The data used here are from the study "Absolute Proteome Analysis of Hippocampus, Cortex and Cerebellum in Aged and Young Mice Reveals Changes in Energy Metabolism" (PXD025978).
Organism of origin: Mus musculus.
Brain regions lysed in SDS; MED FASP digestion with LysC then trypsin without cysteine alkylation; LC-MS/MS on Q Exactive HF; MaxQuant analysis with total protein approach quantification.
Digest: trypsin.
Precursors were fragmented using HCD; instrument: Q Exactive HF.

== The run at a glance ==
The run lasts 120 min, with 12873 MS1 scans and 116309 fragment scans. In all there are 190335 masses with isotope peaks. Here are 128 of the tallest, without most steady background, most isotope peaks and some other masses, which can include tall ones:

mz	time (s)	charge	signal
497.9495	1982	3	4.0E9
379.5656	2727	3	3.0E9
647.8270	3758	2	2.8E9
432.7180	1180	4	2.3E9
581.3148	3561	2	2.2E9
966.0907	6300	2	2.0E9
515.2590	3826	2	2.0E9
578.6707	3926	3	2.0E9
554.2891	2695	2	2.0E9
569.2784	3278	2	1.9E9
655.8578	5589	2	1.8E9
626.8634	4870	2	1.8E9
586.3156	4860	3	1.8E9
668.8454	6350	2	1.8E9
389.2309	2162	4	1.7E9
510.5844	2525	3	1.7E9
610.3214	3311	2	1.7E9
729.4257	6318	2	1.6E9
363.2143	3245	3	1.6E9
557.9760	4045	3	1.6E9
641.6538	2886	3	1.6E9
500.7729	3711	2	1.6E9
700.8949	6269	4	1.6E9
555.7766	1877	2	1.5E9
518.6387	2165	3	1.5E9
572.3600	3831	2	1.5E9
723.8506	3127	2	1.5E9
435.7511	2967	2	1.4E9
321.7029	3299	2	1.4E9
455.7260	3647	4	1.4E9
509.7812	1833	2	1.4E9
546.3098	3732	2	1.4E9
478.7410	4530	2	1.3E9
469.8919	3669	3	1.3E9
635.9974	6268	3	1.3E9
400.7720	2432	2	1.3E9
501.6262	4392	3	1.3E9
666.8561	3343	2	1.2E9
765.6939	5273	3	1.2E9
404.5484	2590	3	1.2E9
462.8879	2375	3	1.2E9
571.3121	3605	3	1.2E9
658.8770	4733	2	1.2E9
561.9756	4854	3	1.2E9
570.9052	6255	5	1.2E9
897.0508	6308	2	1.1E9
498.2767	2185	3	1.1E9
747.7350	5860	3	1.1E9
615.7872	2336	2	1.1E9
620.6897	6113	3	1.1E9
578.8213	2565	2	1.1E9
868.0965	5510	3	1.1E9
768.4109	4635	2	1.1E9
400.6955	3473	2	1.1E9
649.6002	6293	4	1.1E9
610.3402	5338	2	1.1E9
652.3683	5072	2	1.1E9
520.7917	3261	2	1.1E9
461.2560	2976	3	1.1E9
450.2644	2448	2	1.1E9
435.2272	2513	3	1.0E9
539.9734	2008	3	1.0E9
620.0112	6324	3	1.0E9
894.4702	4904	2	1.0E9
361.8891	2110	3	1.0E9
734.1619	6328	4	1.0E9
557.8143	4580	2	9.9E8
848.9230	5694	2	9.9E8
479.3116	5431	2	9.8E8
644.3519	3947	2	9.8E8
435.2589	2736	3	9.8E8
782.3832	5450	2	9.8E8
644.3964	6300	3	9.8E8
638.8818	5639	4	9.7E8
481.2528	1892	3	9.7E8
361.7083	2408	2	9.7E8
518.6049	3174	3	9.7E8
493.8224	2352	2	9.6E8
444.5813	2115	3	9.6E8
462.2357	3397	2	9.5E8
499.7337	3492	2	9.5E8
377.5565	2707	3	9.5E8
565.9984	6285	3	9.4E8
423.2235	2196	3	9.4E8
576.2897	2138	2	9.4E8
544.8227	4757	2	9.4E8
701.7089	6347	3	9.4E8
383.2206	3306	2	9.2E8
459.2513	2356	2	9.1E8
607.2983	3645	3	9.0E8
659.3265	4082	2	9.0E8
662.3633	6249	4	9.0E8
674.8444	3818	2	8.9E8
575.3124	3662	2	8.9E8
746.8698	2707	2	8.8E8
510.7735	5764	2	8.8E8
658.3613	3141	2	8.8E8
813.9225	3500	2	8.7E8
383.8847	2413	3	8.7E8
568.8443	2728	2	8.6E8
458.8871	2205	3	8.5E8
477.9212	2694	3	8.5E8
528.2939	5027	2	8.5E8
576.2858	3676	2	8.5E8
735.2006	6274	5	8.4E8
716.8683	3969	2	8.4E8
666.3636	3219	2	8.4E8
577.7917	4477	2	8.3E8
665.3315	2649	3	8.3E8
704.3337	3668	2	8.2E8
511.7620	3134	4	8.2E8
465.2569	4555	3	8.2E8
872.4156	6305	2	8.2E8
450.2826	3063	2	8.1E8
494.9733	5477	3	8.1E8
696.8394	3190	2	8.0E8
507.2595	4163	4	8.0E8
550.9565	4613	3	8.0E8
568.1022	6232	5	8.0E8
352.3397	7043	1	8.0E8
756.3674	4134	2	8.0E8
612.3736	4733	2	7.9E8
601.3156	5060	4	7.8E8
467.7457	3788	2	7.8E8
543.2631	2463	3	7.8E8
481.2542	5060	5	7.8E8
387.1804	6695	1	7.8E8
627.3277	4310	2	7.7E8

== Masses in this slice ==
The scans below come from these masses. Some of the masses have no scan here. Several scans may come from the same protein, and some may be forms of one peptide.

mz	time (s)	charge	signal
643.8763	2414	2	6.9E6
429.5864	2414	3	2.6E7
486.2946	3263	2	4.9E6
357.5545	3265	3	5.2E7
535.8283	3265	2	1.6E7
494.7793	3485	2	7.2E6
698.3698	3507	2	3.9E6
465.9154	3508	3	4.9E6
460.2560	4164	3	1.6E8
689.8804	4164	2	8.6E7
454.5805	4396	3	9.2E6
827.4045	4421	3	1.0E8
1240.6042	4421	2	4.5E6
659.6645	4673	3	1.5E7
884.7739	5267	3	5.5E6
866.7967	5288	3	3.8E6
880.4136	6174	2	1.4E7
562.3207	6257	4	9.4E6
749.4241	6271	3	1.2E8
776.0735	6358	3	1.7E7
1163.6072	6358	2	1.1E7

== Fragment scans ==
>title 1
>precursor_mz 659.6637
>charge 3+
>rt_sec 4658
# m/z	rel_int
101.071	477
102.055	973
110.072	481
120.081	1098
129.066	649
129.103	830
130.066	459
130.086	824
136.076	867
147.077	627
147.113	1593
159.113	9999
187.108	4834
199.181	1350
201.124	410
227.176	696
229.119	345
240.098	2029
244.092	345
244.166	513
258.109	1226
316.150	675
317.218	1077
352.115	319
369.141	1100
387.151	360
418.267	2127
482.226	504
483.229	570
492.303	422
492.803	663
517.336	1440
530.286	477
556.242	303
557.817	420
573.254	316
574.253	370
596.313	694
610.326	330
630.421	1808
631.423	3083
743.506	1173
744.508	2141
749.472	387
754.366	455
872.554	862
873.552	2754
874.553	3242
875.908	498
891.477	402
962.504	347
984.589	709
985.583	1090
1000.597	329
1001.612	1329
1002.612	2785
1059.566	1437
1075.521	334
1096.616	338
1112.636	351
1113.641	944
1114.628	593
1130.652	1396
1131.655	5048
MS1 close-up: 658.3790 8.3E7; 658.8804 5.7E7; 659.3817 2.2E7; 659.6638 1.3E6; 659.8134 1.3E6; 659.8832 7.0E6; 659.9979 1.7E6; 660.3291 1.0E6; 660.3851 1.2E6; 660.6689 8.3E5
Annotation:
ion	m/z
y_1	147.11
y_3	317.22
y_3++	159.11
y_8	891.48
y_9	962.50
y_10	1059.57
y_10++	530.29
y_14++	754.37
y_16++	875.91
b_2	227.18
y_1-H2O	129.10
y_1-NH3	130.09
y_2-NH3	187.11
a_2	199.18
immonium Q	101.07
immonium E	102.06
immonium F	120.08
Putative peptide: ILDQGEDFPASEMARIGK
Posterior probability: 90%
From: Endoplasmic reticulum resident protein 29 (Erp29, P57759)

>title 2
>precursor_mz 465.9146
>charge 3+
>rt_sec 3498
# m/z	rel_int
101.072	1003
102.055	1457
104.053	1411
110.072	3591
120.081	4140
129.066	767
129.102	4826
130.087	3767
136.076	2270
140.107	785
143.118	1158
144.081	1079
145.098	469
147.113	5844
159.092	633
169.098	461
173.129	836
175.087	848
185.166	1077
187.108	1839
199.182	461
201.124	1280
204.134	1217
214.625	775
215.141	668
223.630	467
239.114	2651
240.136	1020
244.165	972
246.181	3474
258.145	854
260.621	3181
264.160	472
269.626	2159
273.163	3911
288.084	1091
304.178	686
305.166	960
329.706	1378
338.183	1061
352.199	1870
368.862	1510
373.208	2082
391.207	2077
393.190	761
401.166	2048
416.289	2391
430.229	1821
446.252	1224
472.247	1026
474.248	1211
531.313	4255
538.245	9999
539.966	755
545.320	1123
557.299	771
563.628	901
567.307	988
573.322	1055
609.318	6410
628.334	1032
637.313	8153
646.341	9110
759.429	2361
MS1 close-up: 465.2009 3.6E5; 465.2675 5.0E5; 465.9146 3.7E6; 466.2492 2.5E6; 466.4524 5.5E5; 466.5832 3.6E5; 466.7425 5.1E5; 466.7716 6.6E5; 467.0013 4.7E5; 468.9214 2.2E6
Annotation:
ion	m/z
y_1	147.11
y_2	246.18
y_4	416.29
y_5	531.31
y_6	646.34
y_7	759.43
b_2	304.18
b_3	391.21
b_4	538.25
b_4++	269.63
b_5	637.31
y_1-H2O	129.10
y_1-NH3	130.09
y_6-H2O	628.33
b_2-NH3++	144.08
b_4-CH4SO	474.25
b_4-H2O++	260.62
a_5	609.32
int(DN[Deamidated]G)	288.08
int(IDN[Deamidated]G)	401.17
immonium M	104.05
immonium F	120.08
Putative peptide: RFSM[Oxidation]VIDN[Deamidated]GIVK
Posterior probability: 99%
From: Peroxiredoxin-5, mitochondrial (Prdx5, P99029)

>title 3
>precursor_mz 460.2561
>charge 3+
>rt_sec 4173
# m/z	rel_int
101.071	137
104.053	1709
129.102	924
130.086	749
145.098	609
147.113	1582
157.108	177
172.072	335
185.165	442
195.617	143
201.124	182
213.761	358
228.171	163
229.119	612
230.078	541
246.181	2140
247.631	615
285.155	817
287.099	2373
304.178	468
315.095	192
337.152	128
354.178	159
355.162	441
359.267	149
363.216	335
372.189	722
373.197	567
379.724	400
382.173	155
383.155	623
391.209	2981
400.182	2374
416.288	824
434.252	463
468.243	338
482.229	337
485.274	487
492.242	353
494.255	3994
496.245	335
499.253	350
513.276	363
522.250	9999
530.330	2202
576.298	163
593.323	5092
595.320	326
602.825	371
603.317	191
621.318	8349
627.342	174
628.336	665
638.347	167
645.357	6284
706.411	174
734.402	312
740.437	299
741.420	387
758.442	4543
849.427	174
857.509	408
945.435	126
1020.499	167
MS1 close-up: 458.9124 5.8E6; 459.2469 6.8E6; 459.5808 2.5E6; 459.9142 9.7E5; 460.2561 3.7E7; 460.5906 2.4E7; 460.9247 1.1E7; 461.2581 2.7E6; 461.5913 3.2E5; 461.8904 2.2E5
Against scan 2, this peptide measures about 16.98 Da lighter. Recurring here: that scan's b_2, b_3, y_1, y_2 and y_4.
Annotation:
ion	m/z
y_1	147.11
y_2	246.18
y_3	359.27
y_4	416.29
y_5	530.33
y_6	645.36
y_7	758.44
y_7++	379.72
y_8	857.51
b_2	304.18
b_3	391.21
b_4	522.25
b_5	621.32
b_6	734.40
b_7	849.43
b_9	1020.50
y_1-H2O	129.10
y_1-NH3	130.09
y_2-H2O	228.17
y_6-H2O	627.34
y_6-NH3	628.34
y_7-H2O	740.44
y_7-NH3	741.42
y_11-H2O++	602.83
b_3-H2O	373.20
a_3	363.22
a_4	494.26
a_5	593.32
a_6	706.41
int(NG)	172.07
int(ID-CO)	201.12
int(ID)	229.12
int(DN)	230.08
int(NGI)	285.16
int(DNG)	287.10
int(IDNG)	400.18
immonium M	104.05
Putative peptide: RFSMVIDNGIVK
Posterior probability: 99%
From: Peroxiredoxin-5, mitochondrial (Prdx5, P99029)

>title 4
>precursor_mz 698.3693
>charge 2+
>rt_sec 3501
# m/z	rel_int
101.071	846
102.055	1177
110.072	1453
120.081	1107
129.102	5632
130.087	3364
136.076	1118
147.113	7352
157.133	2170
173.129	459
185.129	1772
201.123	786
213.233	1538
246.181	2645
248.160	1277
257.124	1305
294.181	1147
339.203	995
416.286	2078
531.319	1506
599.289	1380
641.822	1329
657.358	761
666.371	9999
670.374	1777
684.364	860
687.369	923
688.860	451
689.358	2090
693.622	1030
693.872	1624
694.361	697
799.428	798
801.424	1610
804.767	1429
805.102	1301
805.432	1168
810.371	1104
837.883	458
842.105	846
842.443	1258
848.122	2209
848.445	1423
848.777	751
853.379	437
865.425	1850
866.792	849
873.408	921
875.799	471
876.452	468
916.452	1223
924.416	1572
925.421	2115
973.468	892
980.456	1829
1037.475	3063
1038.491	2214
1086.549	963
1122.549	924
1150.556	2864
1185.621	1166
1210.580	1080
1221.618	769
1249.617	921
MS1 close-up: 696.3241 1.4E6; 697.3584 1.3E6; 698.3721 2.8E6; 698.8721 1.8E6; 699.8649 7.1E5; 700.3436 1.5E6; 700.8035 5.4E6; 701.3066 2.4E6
Same neutral mass as scan 2, at another charge and at about the same time. Shared peaks include scan 2's y_1, y_2, y_4 and y_5.
Annotation:
ion	m/z
y_1	147.11
y_2	246.18
y_4	416.29
y_5	531.32
b_7	865.43
b_8	980.46
b_9	1037.48
b_10	1150.56
b_11	1249.62
y_1-H2O	129.10
y_1-NH3	130.09
y_11-H2O	1221.62
b_7-CH4SO	801.42
b_8-CH4SO	916.45
b_9-CH4SO	973.47
b_11-CH4SO	1185.62
precursor-CH4SO++	666.37
precursor-H2O++	689.36
immonium F	120.08
Putative peptide: RFSM[Oxidation]VIDN[Deamidated]GIVK
Posterior probability: 70%
From: Peroxiredoxin-5, mitochondrial (Prdx5, P99029), if the peptide is right

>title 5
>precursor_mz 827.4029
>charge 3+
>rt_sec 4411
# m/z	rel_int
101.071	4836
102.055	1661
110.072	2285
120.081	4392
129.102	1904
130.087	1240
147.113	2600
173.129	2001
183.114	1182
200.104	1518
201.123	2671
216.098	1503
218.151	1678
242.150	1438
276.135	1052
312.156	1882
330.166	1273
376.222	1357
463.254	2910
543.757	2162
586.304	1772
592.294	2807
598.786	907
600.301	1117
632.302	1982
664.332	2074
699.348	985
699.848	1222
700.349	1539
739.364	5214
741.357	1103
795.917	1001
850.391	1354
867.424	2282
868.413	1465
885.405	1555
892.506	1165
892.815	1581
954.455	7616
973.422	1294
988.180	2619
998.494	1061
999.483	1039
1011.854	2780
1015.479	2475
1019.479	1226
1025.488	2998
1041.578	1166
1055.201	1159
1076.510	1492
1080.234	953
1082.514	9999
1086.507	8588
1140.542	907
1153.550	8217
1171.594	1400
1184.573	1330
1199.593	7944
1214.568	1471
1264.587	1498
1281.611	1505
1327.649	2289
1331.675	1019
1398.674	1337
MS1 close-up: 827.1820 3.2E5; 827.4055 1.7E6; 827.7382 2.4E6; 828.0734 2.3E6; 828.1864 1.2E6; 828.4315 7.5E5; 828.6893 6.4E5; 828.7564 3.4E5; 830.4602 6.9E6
Annotation:
ion	m/z
y_1	147.11
y_2	218.15
y_4	376.22
y_5	463.25
y_6	592.29
y_7	739.36
y_8	867.42
y_9	954.46
y_10	1025.49
y_11	1082.51
y_12	1153.55
y_13	1281.61
y_20++	1019.48
y_22++	1140.54
b_2	201.12
b_3	330.17
b_9	1015.48
b_10	1086.51
b_10++	543.76
b_11	1199.59
b_11++	600.30
b_12	1327.65
b_12++	664.33
b_13++	699.85
y_1-H2O	129.10
y_1-NH3	130.09
y_8-NH3	850.39
y_13-NH3	1264.59
y_13-H2O++	632.30
b_2-H2O	183.11
b_3-H2O	312.16
a_2	173.13
a_11	1171.59
int(QA)	200.10
int(SQ)	216.10
int(LQ)	242.15
int(QF)	276.14
immonium Q	101.07
immonium E	102.06
immonium F	120.08
b_13++ 13C	700.35
Putative peptide: LSELDDRADALQAGASQFESSAAK
Posterior probability: 99%
From: Vesicle-associated membrane protein 1 (Vamp1, Q62442)

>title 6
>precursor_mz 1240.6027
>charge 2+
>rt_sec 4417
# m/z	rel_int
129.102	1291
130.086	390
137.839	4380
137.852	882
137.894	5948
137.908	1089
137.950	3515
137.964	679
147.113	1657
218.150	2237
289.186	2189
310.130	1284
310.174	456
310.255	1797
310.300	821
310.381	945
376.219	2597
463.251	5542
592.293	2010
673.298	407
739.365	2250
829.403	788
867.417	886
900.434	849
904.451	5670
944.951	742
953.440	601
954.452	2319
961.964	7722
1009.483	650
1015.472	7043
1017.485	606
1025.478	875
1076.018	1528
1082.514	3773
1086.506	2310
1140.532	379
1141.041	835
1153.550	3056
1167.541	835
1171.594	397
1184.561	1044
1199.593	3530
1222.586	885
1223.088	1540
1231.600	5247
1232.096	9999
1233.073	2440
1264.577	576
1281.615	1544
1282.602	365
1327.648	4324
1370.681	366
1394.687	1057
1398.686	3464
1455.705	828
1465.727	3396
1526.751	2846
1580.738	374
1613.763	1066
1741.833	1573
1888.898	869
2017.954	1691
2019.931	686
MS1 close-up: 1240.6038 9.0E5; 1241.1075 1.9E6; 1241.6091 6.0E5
Same neutral mass as scan 5, in a different charge state and at about the same time. Shared peaks include scan 5's y_7, y_8, y_9, y_10, y_11, y_12, y_13 and y_22++.
Annotation:
ion	m/z
y_1	147.11
y_2	218.15
y_3	289.19
y_4	376.22
y_5	463.25
y_6	592.29
y_7	739.37
y_8	867.42
y_9	954.45
y_10	1025.48
y_11	1082.51
y_12	1153.55
y_13	1281.62
y_14	1394.69
y_15	1465.73
y_16	1580.74
y_18++	904.45
y_19++	961.96
y_21++	1076.02
y_22++	1140.53
b_6	673.30
b_7	829.40
b_8	900.43
b_9	1015.47
b_10	1086.51
b_11	1199.59
b_12	1327.65
b_13	1398.69
b_14	1455.71
b_15	1526.75
b_16	1613.76
b_17	1741.83
b_18	1888.90
b_18++	944.95
b_19	2017.95
b_19++	1009.48
b_23++	1167.54
y_1-H2O	129.10
y_1-NH3	130.09
y_13-NH3	1264.58
y_19-NH3++	953.44
y_20-H2O	2019.93
a_11	1171.59
a_13	1370.68
precursor-H2O++	1231.60
precursor-NH3++	1232.10
y_22++ 13C	1141.04
Putative peptide: LSELDDRADALQAGASQFESSAAK
Posterior probability: 99%
From: Vesicle-associated membrane protein 1 (Vamp1, Q62442)

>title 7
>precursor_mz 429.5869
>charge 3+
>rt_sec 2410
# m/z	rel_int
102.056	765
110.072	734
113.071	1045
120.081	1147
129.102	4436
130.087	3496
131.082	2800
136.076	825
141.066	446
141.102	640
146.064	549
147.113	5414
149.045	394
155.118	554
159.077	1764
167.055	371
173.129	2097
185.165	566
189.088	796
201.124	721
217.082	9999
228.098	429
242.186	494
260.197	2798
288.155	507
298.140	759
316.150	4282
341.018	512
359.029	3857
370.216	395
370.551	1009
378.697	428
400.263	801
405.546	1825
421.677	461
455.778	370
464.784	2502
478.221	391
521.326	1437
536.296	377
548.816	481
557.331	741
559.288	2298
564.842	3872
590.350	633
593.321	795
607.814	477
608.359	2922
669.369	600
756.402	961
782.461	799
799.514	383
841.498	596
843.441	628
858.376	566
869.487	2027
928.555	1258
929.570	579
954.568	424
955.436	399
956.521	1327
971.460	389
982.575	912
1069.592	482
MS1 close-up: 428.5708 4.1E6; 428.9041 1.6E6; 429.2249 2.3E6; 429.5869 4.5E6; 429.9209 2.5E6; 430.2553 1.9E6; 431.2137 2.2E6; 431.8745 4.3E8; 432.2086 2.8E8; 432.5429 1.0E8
Annotation:
ion	m/z
y_1	147.11
y_2	260.20
y_7	799.51
y_7++	400.26
y_8	928.56
y_8++	464.78
y_9++	521.33
y_10++	564.84
y_11++	608.36
b_2	159.08
b_8	843.44
y_1-H2O	129.10
y_1-NH3	130.09
y_2-H2O	242.19
y_8-H2O++	455.78
b_2-H2O	141.07
b_3-H2O	228.10
a_2	131.08
int(SSI)	288.16
immonium E	102.06
Putative peptide: ASSIEARQAILK
Posterior probability: 99%
From: Endoplasmic reticulum resident protein 29 (Erp29, P57759)

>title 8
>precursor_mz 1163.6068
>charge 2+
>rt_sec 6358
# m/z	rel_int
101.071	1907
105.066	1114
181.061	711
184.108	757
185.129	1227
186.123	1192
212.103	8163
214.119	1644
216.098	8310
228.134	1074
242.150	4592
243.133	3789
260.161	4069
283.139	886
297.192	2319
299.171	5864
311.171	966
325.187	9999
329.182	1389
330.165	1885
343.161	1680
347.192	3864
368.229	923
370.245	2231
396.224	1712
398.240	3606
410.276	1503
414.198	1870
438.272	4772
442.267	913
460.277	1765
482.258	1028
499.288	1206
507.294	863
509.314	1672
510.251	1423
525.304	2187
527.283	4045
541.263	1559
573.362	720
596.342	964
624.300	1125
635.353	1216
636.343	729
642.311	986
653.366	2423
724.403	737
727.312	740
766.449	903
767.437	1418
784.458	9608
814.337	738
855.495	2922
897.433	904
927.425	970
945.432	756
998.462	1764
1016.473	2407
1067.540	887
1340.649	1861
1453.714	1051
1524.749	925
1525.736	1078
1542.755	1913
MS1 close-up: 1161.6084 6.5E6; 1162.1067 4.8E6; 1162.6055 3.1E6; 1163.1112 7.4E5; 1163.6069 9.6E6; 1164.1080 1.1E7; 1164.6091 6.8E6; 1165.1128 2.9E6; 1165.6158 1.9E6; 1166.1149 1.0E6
Annotation:
ion	m/z
y_2	260.16
y_3	347.19
y_4	460.28
y_5	573.36
y_7	784.46
y_8	855.50
b_2	185.13
b_3	299.17
b_4	398.24
b_5	527.28
b_9	897.43
b_11	1067.54
b_16	1542.76
y_2-H2O	242.15
y_2-NH3	243.13
y_3-H2O	329.18
y_3-NH3	330.17
y_4-H2O	442.27
y_7-H2O	766.45
y_7-NH3	767.44
b_15-H2O	1453.71
b_16-H2O	1524.75
a_4	370.25
a_5	499.29
int(PN-CO)	184.11
int(NV-CO)	186.12
int(PN)	212.10
int(NV)	214.12
int(SQ)	216.10
int(LN)	228.13
int(APN)	283.14
int(PNI)	325.19
int(NVE)	343.16
int(LAPN)	396.22
int(PNIL)	438.27
int(PNILS)	525.30
int(PDGTGL)	541.26
int(PNILSQ)	653.37
immonium Q	101.07
Putative peptide: ALNVEPDGTGLTCSLAPNILSQL
Posterior probability: 98%
From: Peroxiredoxin-5, mitochondrial (Prdx5, P99029)

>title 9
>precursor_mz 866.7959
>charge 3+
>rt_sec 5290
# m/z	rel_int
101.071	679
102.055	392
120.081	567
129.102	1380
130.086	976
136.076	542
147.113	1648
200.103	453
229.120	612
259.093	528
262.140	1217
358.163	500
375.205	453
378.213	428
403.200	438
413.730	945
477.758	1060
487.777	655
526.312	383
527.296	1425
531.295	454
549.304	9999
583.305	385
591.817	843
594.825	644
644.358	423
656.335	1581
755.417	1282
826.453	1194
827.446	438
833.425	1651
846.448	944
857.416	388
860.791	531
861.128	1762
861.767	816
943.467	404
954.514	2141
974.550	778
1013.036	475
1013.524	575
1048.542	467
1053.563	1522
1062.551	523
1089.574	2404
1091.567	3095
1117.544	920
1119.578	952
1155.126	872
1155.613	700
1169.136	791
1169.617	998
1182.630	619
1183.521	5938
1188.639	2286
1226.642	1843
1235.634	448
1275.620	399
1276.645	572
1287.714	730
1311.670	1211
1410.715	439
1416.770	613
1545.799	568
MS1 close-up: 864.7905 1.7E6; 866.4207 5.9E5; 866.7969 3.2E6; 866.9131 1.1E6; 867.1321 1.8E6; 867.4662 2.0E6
Annotation:
ion	m/z
y_1	147.11
y_2	262.14
y_8	974.55
y_8++	487.78
y_9	1089.57
y_10	1188.64
y_10++	594.83
y_11	1287.71
y_11++	644.36
y_12	1416.77
y_13	1545.80
b_4	526.31
b_6	755.42
b_6++	378.21
b_7	826.45
b_7++	413.73
b_8	954.51
b_8++	477.76
b_9++	527.30
b_10	1182.63
b_10++	591.82
b_11	1311.67
b_11++	656.34
b_17++	1013.04
b_19++	1119.58
b_20++	1169.14
b_21++	1226.64
y_1-H2O	129.10
y_1-NH3	130.09
b_10-NH3++	583.31
precursor-H2O+++	860.79
precursor-NH3+++	861.13
int(QA)	200.10
int(VE)	229.12
int(EE)	259.09
int(VEE)	358.16
immonium Q	101.07
immonium E	102.06
Putative peptide: RLQQTQAQVEEVVDIMRVNVDK
Posterior probability: 99%
From: Vesicle-associated membrane protein 1 (Vamp1, Q62442)

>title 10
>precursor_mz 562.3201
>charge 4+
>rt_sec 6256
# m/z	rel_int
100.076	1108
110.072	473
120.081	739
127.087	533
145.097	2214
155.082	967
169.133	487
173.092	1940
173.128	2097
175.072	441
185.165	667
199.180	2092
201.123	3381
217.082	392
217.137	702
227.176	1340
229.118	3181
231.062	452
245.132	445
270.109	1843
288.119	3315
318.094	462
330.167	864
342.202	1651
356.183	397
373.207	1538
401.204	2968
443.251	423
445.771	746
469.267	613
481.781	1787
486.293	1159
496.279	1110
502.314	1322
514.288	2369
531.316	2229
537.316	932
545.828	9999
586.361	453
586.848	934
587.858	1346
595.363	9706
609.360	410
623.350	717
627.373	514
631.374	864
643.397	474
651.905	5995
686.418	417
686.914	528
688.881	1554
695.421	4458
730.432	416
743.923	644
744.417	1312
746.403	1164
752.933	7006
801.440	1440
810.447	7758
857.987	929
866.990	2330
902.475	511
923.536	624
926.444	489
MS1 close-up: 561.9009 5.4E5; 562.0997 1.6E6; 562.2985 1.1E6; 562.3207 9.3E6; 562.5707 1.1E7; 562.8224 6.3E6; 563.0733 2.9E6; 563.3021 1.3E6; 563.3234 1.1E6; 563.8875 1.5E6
Annotation:
ion	m/z
y_7++	445.77
y_8++	502.31
y_9++	545.83
y_10++	595.36
y_11++	651.91
y_12++	695.42
y_13++	752.93
y_14++	810.45
y_15++	866.99
y_16++	923.54
b_2	173.09
b_3	288.12
b_4	401.20
b_5	514.29
b_6	627.37
y_9-NH3++	537.32
y_10-H2O++	586.36
y_10-NH3++	586.85
y_11-NH3++	643.40
y_12-H2O++	686.42
y_12-NH3++	686.91
y_13-H2O++	743.92
y_13-NH3++	744.42
y_14-H2O++	801.44
y_15-H2O++	857.99
b_2-H2O	155.08
b_3-H2O	270.11
b_5-H2O	496.28
b_6-H2O	609.36
b_9-H2O	926.44
a_2	145.10
a_4	373.21
a_5	486.29
int(SL-CO)	173.13
int(LL-CO)	199.18
int(SL)	201.12
int(TD)	217.08
int(LL)	227.18
int(DL)	229.12
int(DD)	231.06
int(DDS)	318.09
int(TDL)	330.17
int(DLL)	342.20
int(TDLL)	443.25
immonium F	120.08
Putative peptide: ATDLLLDDSLVSLFGNRRLK
Posterior probability: 99%
From: Peroxiredoxin-5, mitochondrial (Prdx5, P99029)

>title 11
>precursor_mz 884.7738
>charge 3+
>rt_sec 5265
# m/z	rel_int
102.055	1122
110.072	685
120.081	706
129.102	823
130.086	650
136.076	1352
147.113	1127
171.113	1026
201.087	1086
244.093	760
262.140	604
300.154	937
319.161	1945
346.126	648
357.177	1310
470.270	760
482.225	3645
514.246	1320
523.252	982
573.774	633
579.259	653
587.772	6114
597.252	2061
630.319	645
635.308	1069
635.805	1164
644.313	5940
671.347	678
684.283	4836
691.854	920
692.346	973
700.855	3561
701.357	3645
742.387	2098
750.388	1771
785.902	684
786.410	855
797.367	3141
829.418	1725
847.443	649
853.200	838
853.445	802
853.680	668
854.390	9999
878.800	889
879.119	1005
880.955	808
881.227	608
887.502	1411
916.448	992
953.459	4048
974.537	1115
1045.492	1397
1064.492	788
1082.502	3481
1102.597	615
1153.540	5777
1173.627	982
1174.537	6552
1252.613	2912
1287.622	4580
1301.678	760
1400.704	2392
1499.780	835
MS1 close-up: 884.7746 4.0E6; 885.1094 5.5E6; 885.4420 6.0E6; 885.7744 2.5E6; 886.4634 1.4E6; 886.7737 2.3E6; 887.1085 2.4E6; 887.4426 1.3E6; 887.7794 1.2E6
Annotation:
ion	m/z
y_1	147.11
y_2	262.14
y_3	319.16
y_4	482.23
y_5	597.25
y_6	684.28
y_7	797.37
y_8	854.39
y_9	953.46
y_10	1082.50
y_11	1153.54
y_12	1252.61
b_4	470.27
b_6	671.35
b_7	742.39
b_8	829.42
b_9	916.45
b_10	1045.49
b_10++	523.25
b_11	1174.54
b_11++	587.77
b_12	1287.62
b_12++	644.31
b_13	1400.70
b_13++	700.86
b_14	1499.78
b_14++	750.39
b_15++	785.90
y_1-H2O	129.10
y_1-NH3	130.09
y_10-H2O	1064.49
b_10-H2O++	514.25
b_11-NH3++	579.26
b_12-H2O++	635.31
b_12-NH3++	635.81
b_13-H2O++	691.85
b_13-NH3++	692.35
int(VA)	171.11
int(AE)	201.09
int(EN)	244.09
int(VAE)	300.15
int(SEE)	346.13
int(AEVG)	357.18
immonium E	102.06
immonium Y	136.08
b_13++ 13C	701.36
b_15++ 13C	786.41
Putative peptide: RLAENSASSEELLVAEVGISDYGDK
Posterior probability: 99%
From: Endoplasmic reticulum resident protein 29 (Erp29, P57759)

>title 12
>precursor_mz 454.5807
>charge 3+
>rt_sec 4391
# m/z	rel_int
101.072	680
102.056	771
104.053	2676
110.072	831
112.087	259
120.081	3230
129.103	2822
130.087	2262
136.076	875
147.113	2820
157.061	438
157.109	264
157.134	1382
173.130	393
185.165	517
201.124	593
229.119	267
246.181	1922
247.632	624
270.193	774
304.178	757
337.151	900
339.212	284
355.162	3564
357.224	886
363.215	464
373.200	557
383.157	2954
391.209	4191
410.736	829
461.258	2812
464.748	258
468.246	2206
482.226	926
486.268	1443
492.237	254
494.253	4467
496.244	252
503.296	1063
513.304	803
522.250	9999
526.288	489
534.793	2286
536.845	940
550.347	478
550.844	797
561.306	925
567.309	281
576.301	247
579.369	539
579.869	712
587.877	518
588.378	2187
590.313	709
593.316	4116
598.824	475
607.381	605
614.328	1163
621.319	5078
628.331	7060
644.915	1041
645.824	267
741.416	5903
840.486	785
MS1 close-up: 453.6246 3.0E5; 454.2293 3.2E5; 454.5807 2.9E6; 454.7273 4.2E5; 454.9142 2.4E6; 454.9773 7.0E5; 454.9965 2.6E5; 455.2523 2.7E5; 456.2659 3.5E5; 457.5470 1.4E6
Against scan 3, this peptide measures about 17.03 Da lighter. The peaks in common include scan 3's b_2, b_3, b_4, b_5, y_1 and y_2. Shifted by that mass: that scan's y_5 to 513.30, y_6 to 628.33, y_7 to 741.42, y_8 to 840.49.
Annotation:
ion	m/z
y_1	147.11
y_2	246.18
y_5	513.30
y_6	628.33
y_7	741.42
y_8	840.49
y_9++	486.27
b_2	304.18
b_3	391.21
b_4	522.25
b_5	621.32
y_1-H2O	129.10
y_1-NH3	130.09
b_3-H2O	373.20
a_3	363.22
a_4	494.25
int(ID-CO)	201.12
int(ID)	229.12
int(IDN[Ammonia-loss]G)	383.16
immonium M	104.05
immonium R-NH3	112.09
immonium F	120.08
Putative peptide: RFSMVIDN[Ammonia-loss]GIVK
Posterior probability: 70%
From: Peroxiredoxin-5, mitochondrial (Prdx5, P99029), if the peptide is right

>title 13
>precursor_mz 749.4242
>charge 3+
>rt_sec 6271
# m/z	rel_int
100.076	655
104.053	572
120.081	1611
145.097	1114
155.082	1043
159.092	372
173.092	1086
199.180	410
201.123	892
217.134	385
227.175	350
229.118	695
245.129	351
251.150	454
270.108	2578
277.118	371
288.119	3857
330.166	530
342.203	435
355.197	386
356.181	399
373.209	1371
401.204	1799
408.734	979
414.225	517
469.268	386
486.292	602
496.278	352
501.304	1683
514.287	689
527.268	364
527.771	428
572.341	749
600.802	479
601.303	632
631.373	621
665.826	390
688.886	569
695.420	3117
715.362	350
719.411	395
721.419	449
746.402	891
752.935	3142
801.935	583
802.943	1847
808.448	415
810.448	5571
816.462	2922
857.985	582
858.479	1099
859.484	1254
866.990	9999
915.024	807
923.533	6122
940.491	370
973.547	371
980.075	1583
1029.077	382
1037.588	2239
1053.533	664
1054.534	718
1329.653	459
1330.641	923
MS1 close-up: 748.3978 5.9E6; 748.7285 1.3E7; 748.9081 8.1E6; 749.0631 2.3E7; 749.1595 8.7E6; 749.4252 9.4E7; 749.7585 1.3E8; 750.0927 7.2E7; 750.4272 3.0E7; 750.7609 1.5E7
Same neutral mass as scan 10, at another charge and at about the same time. Recurring here: scan 10's b_3, b_4, b_5, y_12++, y_13++, y_14++, y_15++ and y_16++.
Annotation:
ion	m/z
y_12++	695.42
y_13++	752.94
y_14++	810.45
y_15++	866.99
y_16++	923.53
y_17++	980.08
y_18++	1037.59
b_2	173.09
b_3	288.12
b_4	401.20
b_5	514.29
y_14-NH3++	801.94
y_15-H2O++	857.99
y_15-NH3++	858.48
y_16-NH3++	915.02
y_18-NH3++	1029.08
b_2-H2O	155.08
b_3-H2O	270.11
b_5-H2O	496.28
a_2	145.10
a_4	373.21
a_5	486.29
int(LL-CO)	199.18
int(SL)	201.12
int(LL)	227.18
int(DL)	229.12
int(TDL)	330.17
int(DLL)	342.20
immonium F	120.08
Putative peptide: ATDLLLDDSLVSLFGNRRLK
Posterior probability: 90%
From: Peroxiredoxin-5, mitochondrial (Prdx5, P99029)

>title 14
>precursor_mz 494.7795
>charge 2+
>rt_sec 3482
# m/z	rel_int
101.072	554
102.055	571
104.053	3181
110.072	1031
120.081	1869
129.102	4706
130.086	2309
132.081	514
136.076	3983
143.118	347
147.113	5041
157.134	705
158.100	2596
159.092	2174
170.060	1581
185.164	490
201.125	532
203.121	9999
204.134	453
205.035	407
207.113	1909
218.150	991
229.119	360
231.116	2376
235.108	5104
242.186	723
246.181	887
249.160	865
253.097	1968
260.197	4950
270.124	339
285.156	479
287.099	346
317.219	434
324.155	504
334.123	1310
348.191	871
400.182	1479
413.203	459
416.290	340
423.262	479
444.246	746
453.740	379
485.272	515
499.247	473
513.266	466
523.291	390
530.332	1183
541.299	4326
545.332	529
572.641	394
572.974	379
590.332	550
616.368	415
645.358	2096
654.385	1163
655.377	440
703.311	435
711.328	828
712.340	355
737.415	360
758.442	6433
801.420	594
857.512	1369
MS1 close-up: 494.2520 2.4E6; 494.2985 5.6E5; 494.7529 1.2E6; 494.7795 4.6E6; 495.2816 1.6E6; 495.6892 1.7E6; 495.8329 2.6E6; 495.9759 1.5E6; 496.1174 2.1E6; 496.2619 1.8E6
Relative to scan 3, this peptide measures about 390.20 Da lighter. Shared peaks include that scan's y_1, y_2, y_4, y_5, y_6, y_7 and y_8. Moved by the same mass: that scan's b_5 to 231.12 (b_2 here).
Annotation:
ion	m/z
y_1	147.11
y_2	246.18
y_4	416.29
y_5	530.33
y_6	645.36
y_7	758.44
y_8	857.51
b_2	231.12
y_1-H2O	129.10
y_1-NH3	130.09
a_2	203.12
int(NGI)	285.16
int(DNG)	287.10
int(IDNG)	400.18
immonium M	104.05
Putative peptide: MVIDNGIVK
Posterior probability: 99%
From: Peroxiredoxin-5, mitochondrial (Prdx5, P99029)

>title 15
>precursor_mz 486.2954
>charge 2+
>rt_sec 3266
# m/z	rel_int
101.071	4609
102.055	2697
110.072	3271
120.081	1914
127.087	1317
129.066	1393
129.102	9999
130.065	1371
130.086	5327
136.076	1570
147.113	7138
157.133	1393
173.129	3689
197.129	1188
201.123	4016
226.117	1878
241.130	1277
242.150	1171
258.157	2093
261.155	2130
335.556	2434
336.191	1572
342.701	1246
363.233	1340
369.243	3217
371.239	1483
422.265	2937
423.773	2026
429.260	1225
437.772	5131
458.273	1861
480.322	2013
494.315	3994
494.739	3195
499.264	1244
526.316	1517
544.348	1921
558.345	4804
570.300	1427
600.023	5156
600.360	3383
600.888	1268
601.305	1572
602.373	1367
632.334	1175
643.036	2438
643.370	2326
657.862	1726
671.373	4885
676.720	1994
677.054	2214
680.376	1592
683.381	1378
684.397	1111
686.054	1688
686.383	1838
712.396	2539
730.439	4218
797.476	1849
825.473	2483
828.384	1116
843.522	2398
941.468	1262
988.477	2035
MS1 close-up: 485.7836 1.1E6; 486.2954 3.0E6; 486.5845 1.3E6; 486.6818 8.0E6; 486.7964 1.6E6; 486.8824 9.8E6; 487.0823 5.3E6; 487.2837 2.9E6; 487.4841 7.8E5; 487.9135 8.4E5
Annotation:
ion	m/z
y_1	147.11
y_4	602.37
y_5	730.44
y_6	843.52
y_6++	422.27
b_2	129.07
b_3	242.15
b_5	526.32
b_6	712.40
b_7	825.47
y_1-H2O	129.10
y_1-NH3	130.09
a_2	101.07
a_6	684.40
a_7	797.48
Putative peptide: GAIQRWLK
Posterior probability: 99%
From: Endoplasmic reticulum resident protein 29 (Erp29, P57759)

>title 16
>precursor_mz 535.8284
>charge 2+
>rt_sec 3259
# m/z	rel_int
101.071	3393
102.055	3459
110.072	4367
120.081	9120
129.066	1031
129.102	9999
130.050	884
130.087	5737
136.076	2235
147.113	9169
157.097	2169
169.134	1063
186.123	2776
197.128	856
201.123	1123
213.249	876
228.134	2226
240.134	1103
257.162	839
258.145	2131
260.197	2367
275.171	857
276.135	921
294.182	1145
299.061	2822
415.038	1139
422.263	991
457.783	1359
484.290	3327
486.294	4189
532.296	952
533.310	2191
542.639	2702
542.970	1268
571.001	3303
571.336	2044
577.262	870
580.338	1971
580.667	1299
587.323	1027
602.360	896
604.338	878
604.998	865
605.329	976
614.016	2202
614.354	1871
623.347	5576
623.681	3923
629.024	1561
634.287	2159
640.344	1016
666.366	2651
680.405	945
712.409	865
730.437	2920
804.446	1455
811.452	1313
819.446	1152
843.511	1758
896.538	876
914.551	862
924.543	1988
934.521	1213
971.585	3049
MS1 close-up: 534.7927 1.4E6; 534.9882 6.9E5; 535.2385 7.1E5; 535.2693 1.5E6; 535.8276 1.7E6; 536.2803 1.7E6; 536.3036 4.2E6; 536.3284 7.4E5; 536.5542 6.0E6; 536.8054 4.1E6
Relative to scan 15, this peptide measures about 99.07 Da heavier. The two peak together, so the shorter may have broken off the longer in the ion source. Recurring here: that scan's y_1, y_5 and y_6++. Moved by the same mass: scan 15's b_2 to 228.13 (b_3 here), b_6 to 811.45 (b_7 here), b_7 to 924.54 (b_8 here).
Annotation:
ion	m/z
y_1	147.11
y_2	260.20
y_5	730.44
y_6++	422.26
y_7	914.55
y_7++	457.78
y_8	971.59
y_8++	486.29
b_2	157.10
b_3	228.13
b_7	811.45
b_8	924.54
y_1-NH3	130.09
a_2	129.10
immonium Q	101.07
Putative peptide: VGAIQRWLK
Posterior probability: 99%
From: Endoplasmic reticulum resident protein 29 (Erp29, P57759)

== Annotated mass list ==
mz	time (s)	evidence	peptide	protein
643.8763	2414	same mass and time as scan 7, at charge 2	ASSIEARQAILK	Erp29
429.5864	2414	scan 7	ASSIEARQAILK	Erp29
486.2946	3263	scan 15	GAIQRWLK	Erp29
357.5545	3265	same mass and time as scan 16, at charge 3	VGAIQRWLK	Erp29
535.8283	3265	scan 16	VGAIQRWLK	Erp29
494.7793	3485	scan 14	MVIDNGIVK	Prdx5
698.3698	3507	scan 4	RFSM[Oxidation]VIDN[Deamidated]GIVK (uncertain)	Prdx5, if the peptide is right
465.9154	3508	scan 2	RFSM[Oxidation]VIDN[Deamidated]GIVK	Prdx5
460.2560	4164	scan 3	RFSMVIDNGIVK	Prdx5
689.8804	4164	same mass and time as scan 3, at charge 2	RFSMVIDNGIVK	Prdx5
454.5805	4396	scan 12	RFSMVIDN[Ammonia-loss]GIVK (uncertain)	Prdx5, if the peptide is right
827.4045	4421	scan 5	LSELDDRADALQAGASQFESSAAK	Vamp1
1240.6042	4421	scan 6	LSELDDRADALQAGASQFESSAAK	Vamp1
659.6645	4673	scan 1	ILDQGEDFPASEMARIGK	Erp29
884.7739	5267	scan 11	RLAENSASSEELLVAEVGISDYGDK	Erp29
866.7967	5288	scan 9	RLQQTQAQVEEVVDIMRVNVDK	Vamp1
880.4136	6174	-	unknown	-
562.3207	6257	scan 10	ATDLLLDDSLVSLFGNRRLK	Prdx5
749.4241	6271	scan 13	ATDLLLDDSLVSLFGNRRLK	Prdx5
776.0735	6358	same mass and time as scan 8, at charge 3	ALNVEPDGTGLTCSLAPNILSQL	Prdx5
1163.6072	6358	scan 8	ALNVEPDGTGLTCSLAPNILSQL	Prdx5

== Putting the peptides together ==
- Scans 1, 7, 11, 15 and 16: 5 peptides of Endoplasmic reticulum resident protein 29 (Erp29, P57759). These scans cover residues 77-101, 140-148, 173-184 and 211-228 of its 262 residues.
- Scans 2, 3, 8, 10, 13 and 14: 4 peptides of Peroxiredoxin-5, mitochondrial (Prdx5, P99029). These scans cover residues 156-210 of its 210 residues. Scans 4 and 12 may belong here too.
- Scans 5, 6 and 9: 2 peptides of Vesicle-associated membrane protein 1 (Vamp1, Q62442). These scans cover residues 33-54 and 62-85 of its 118 residues.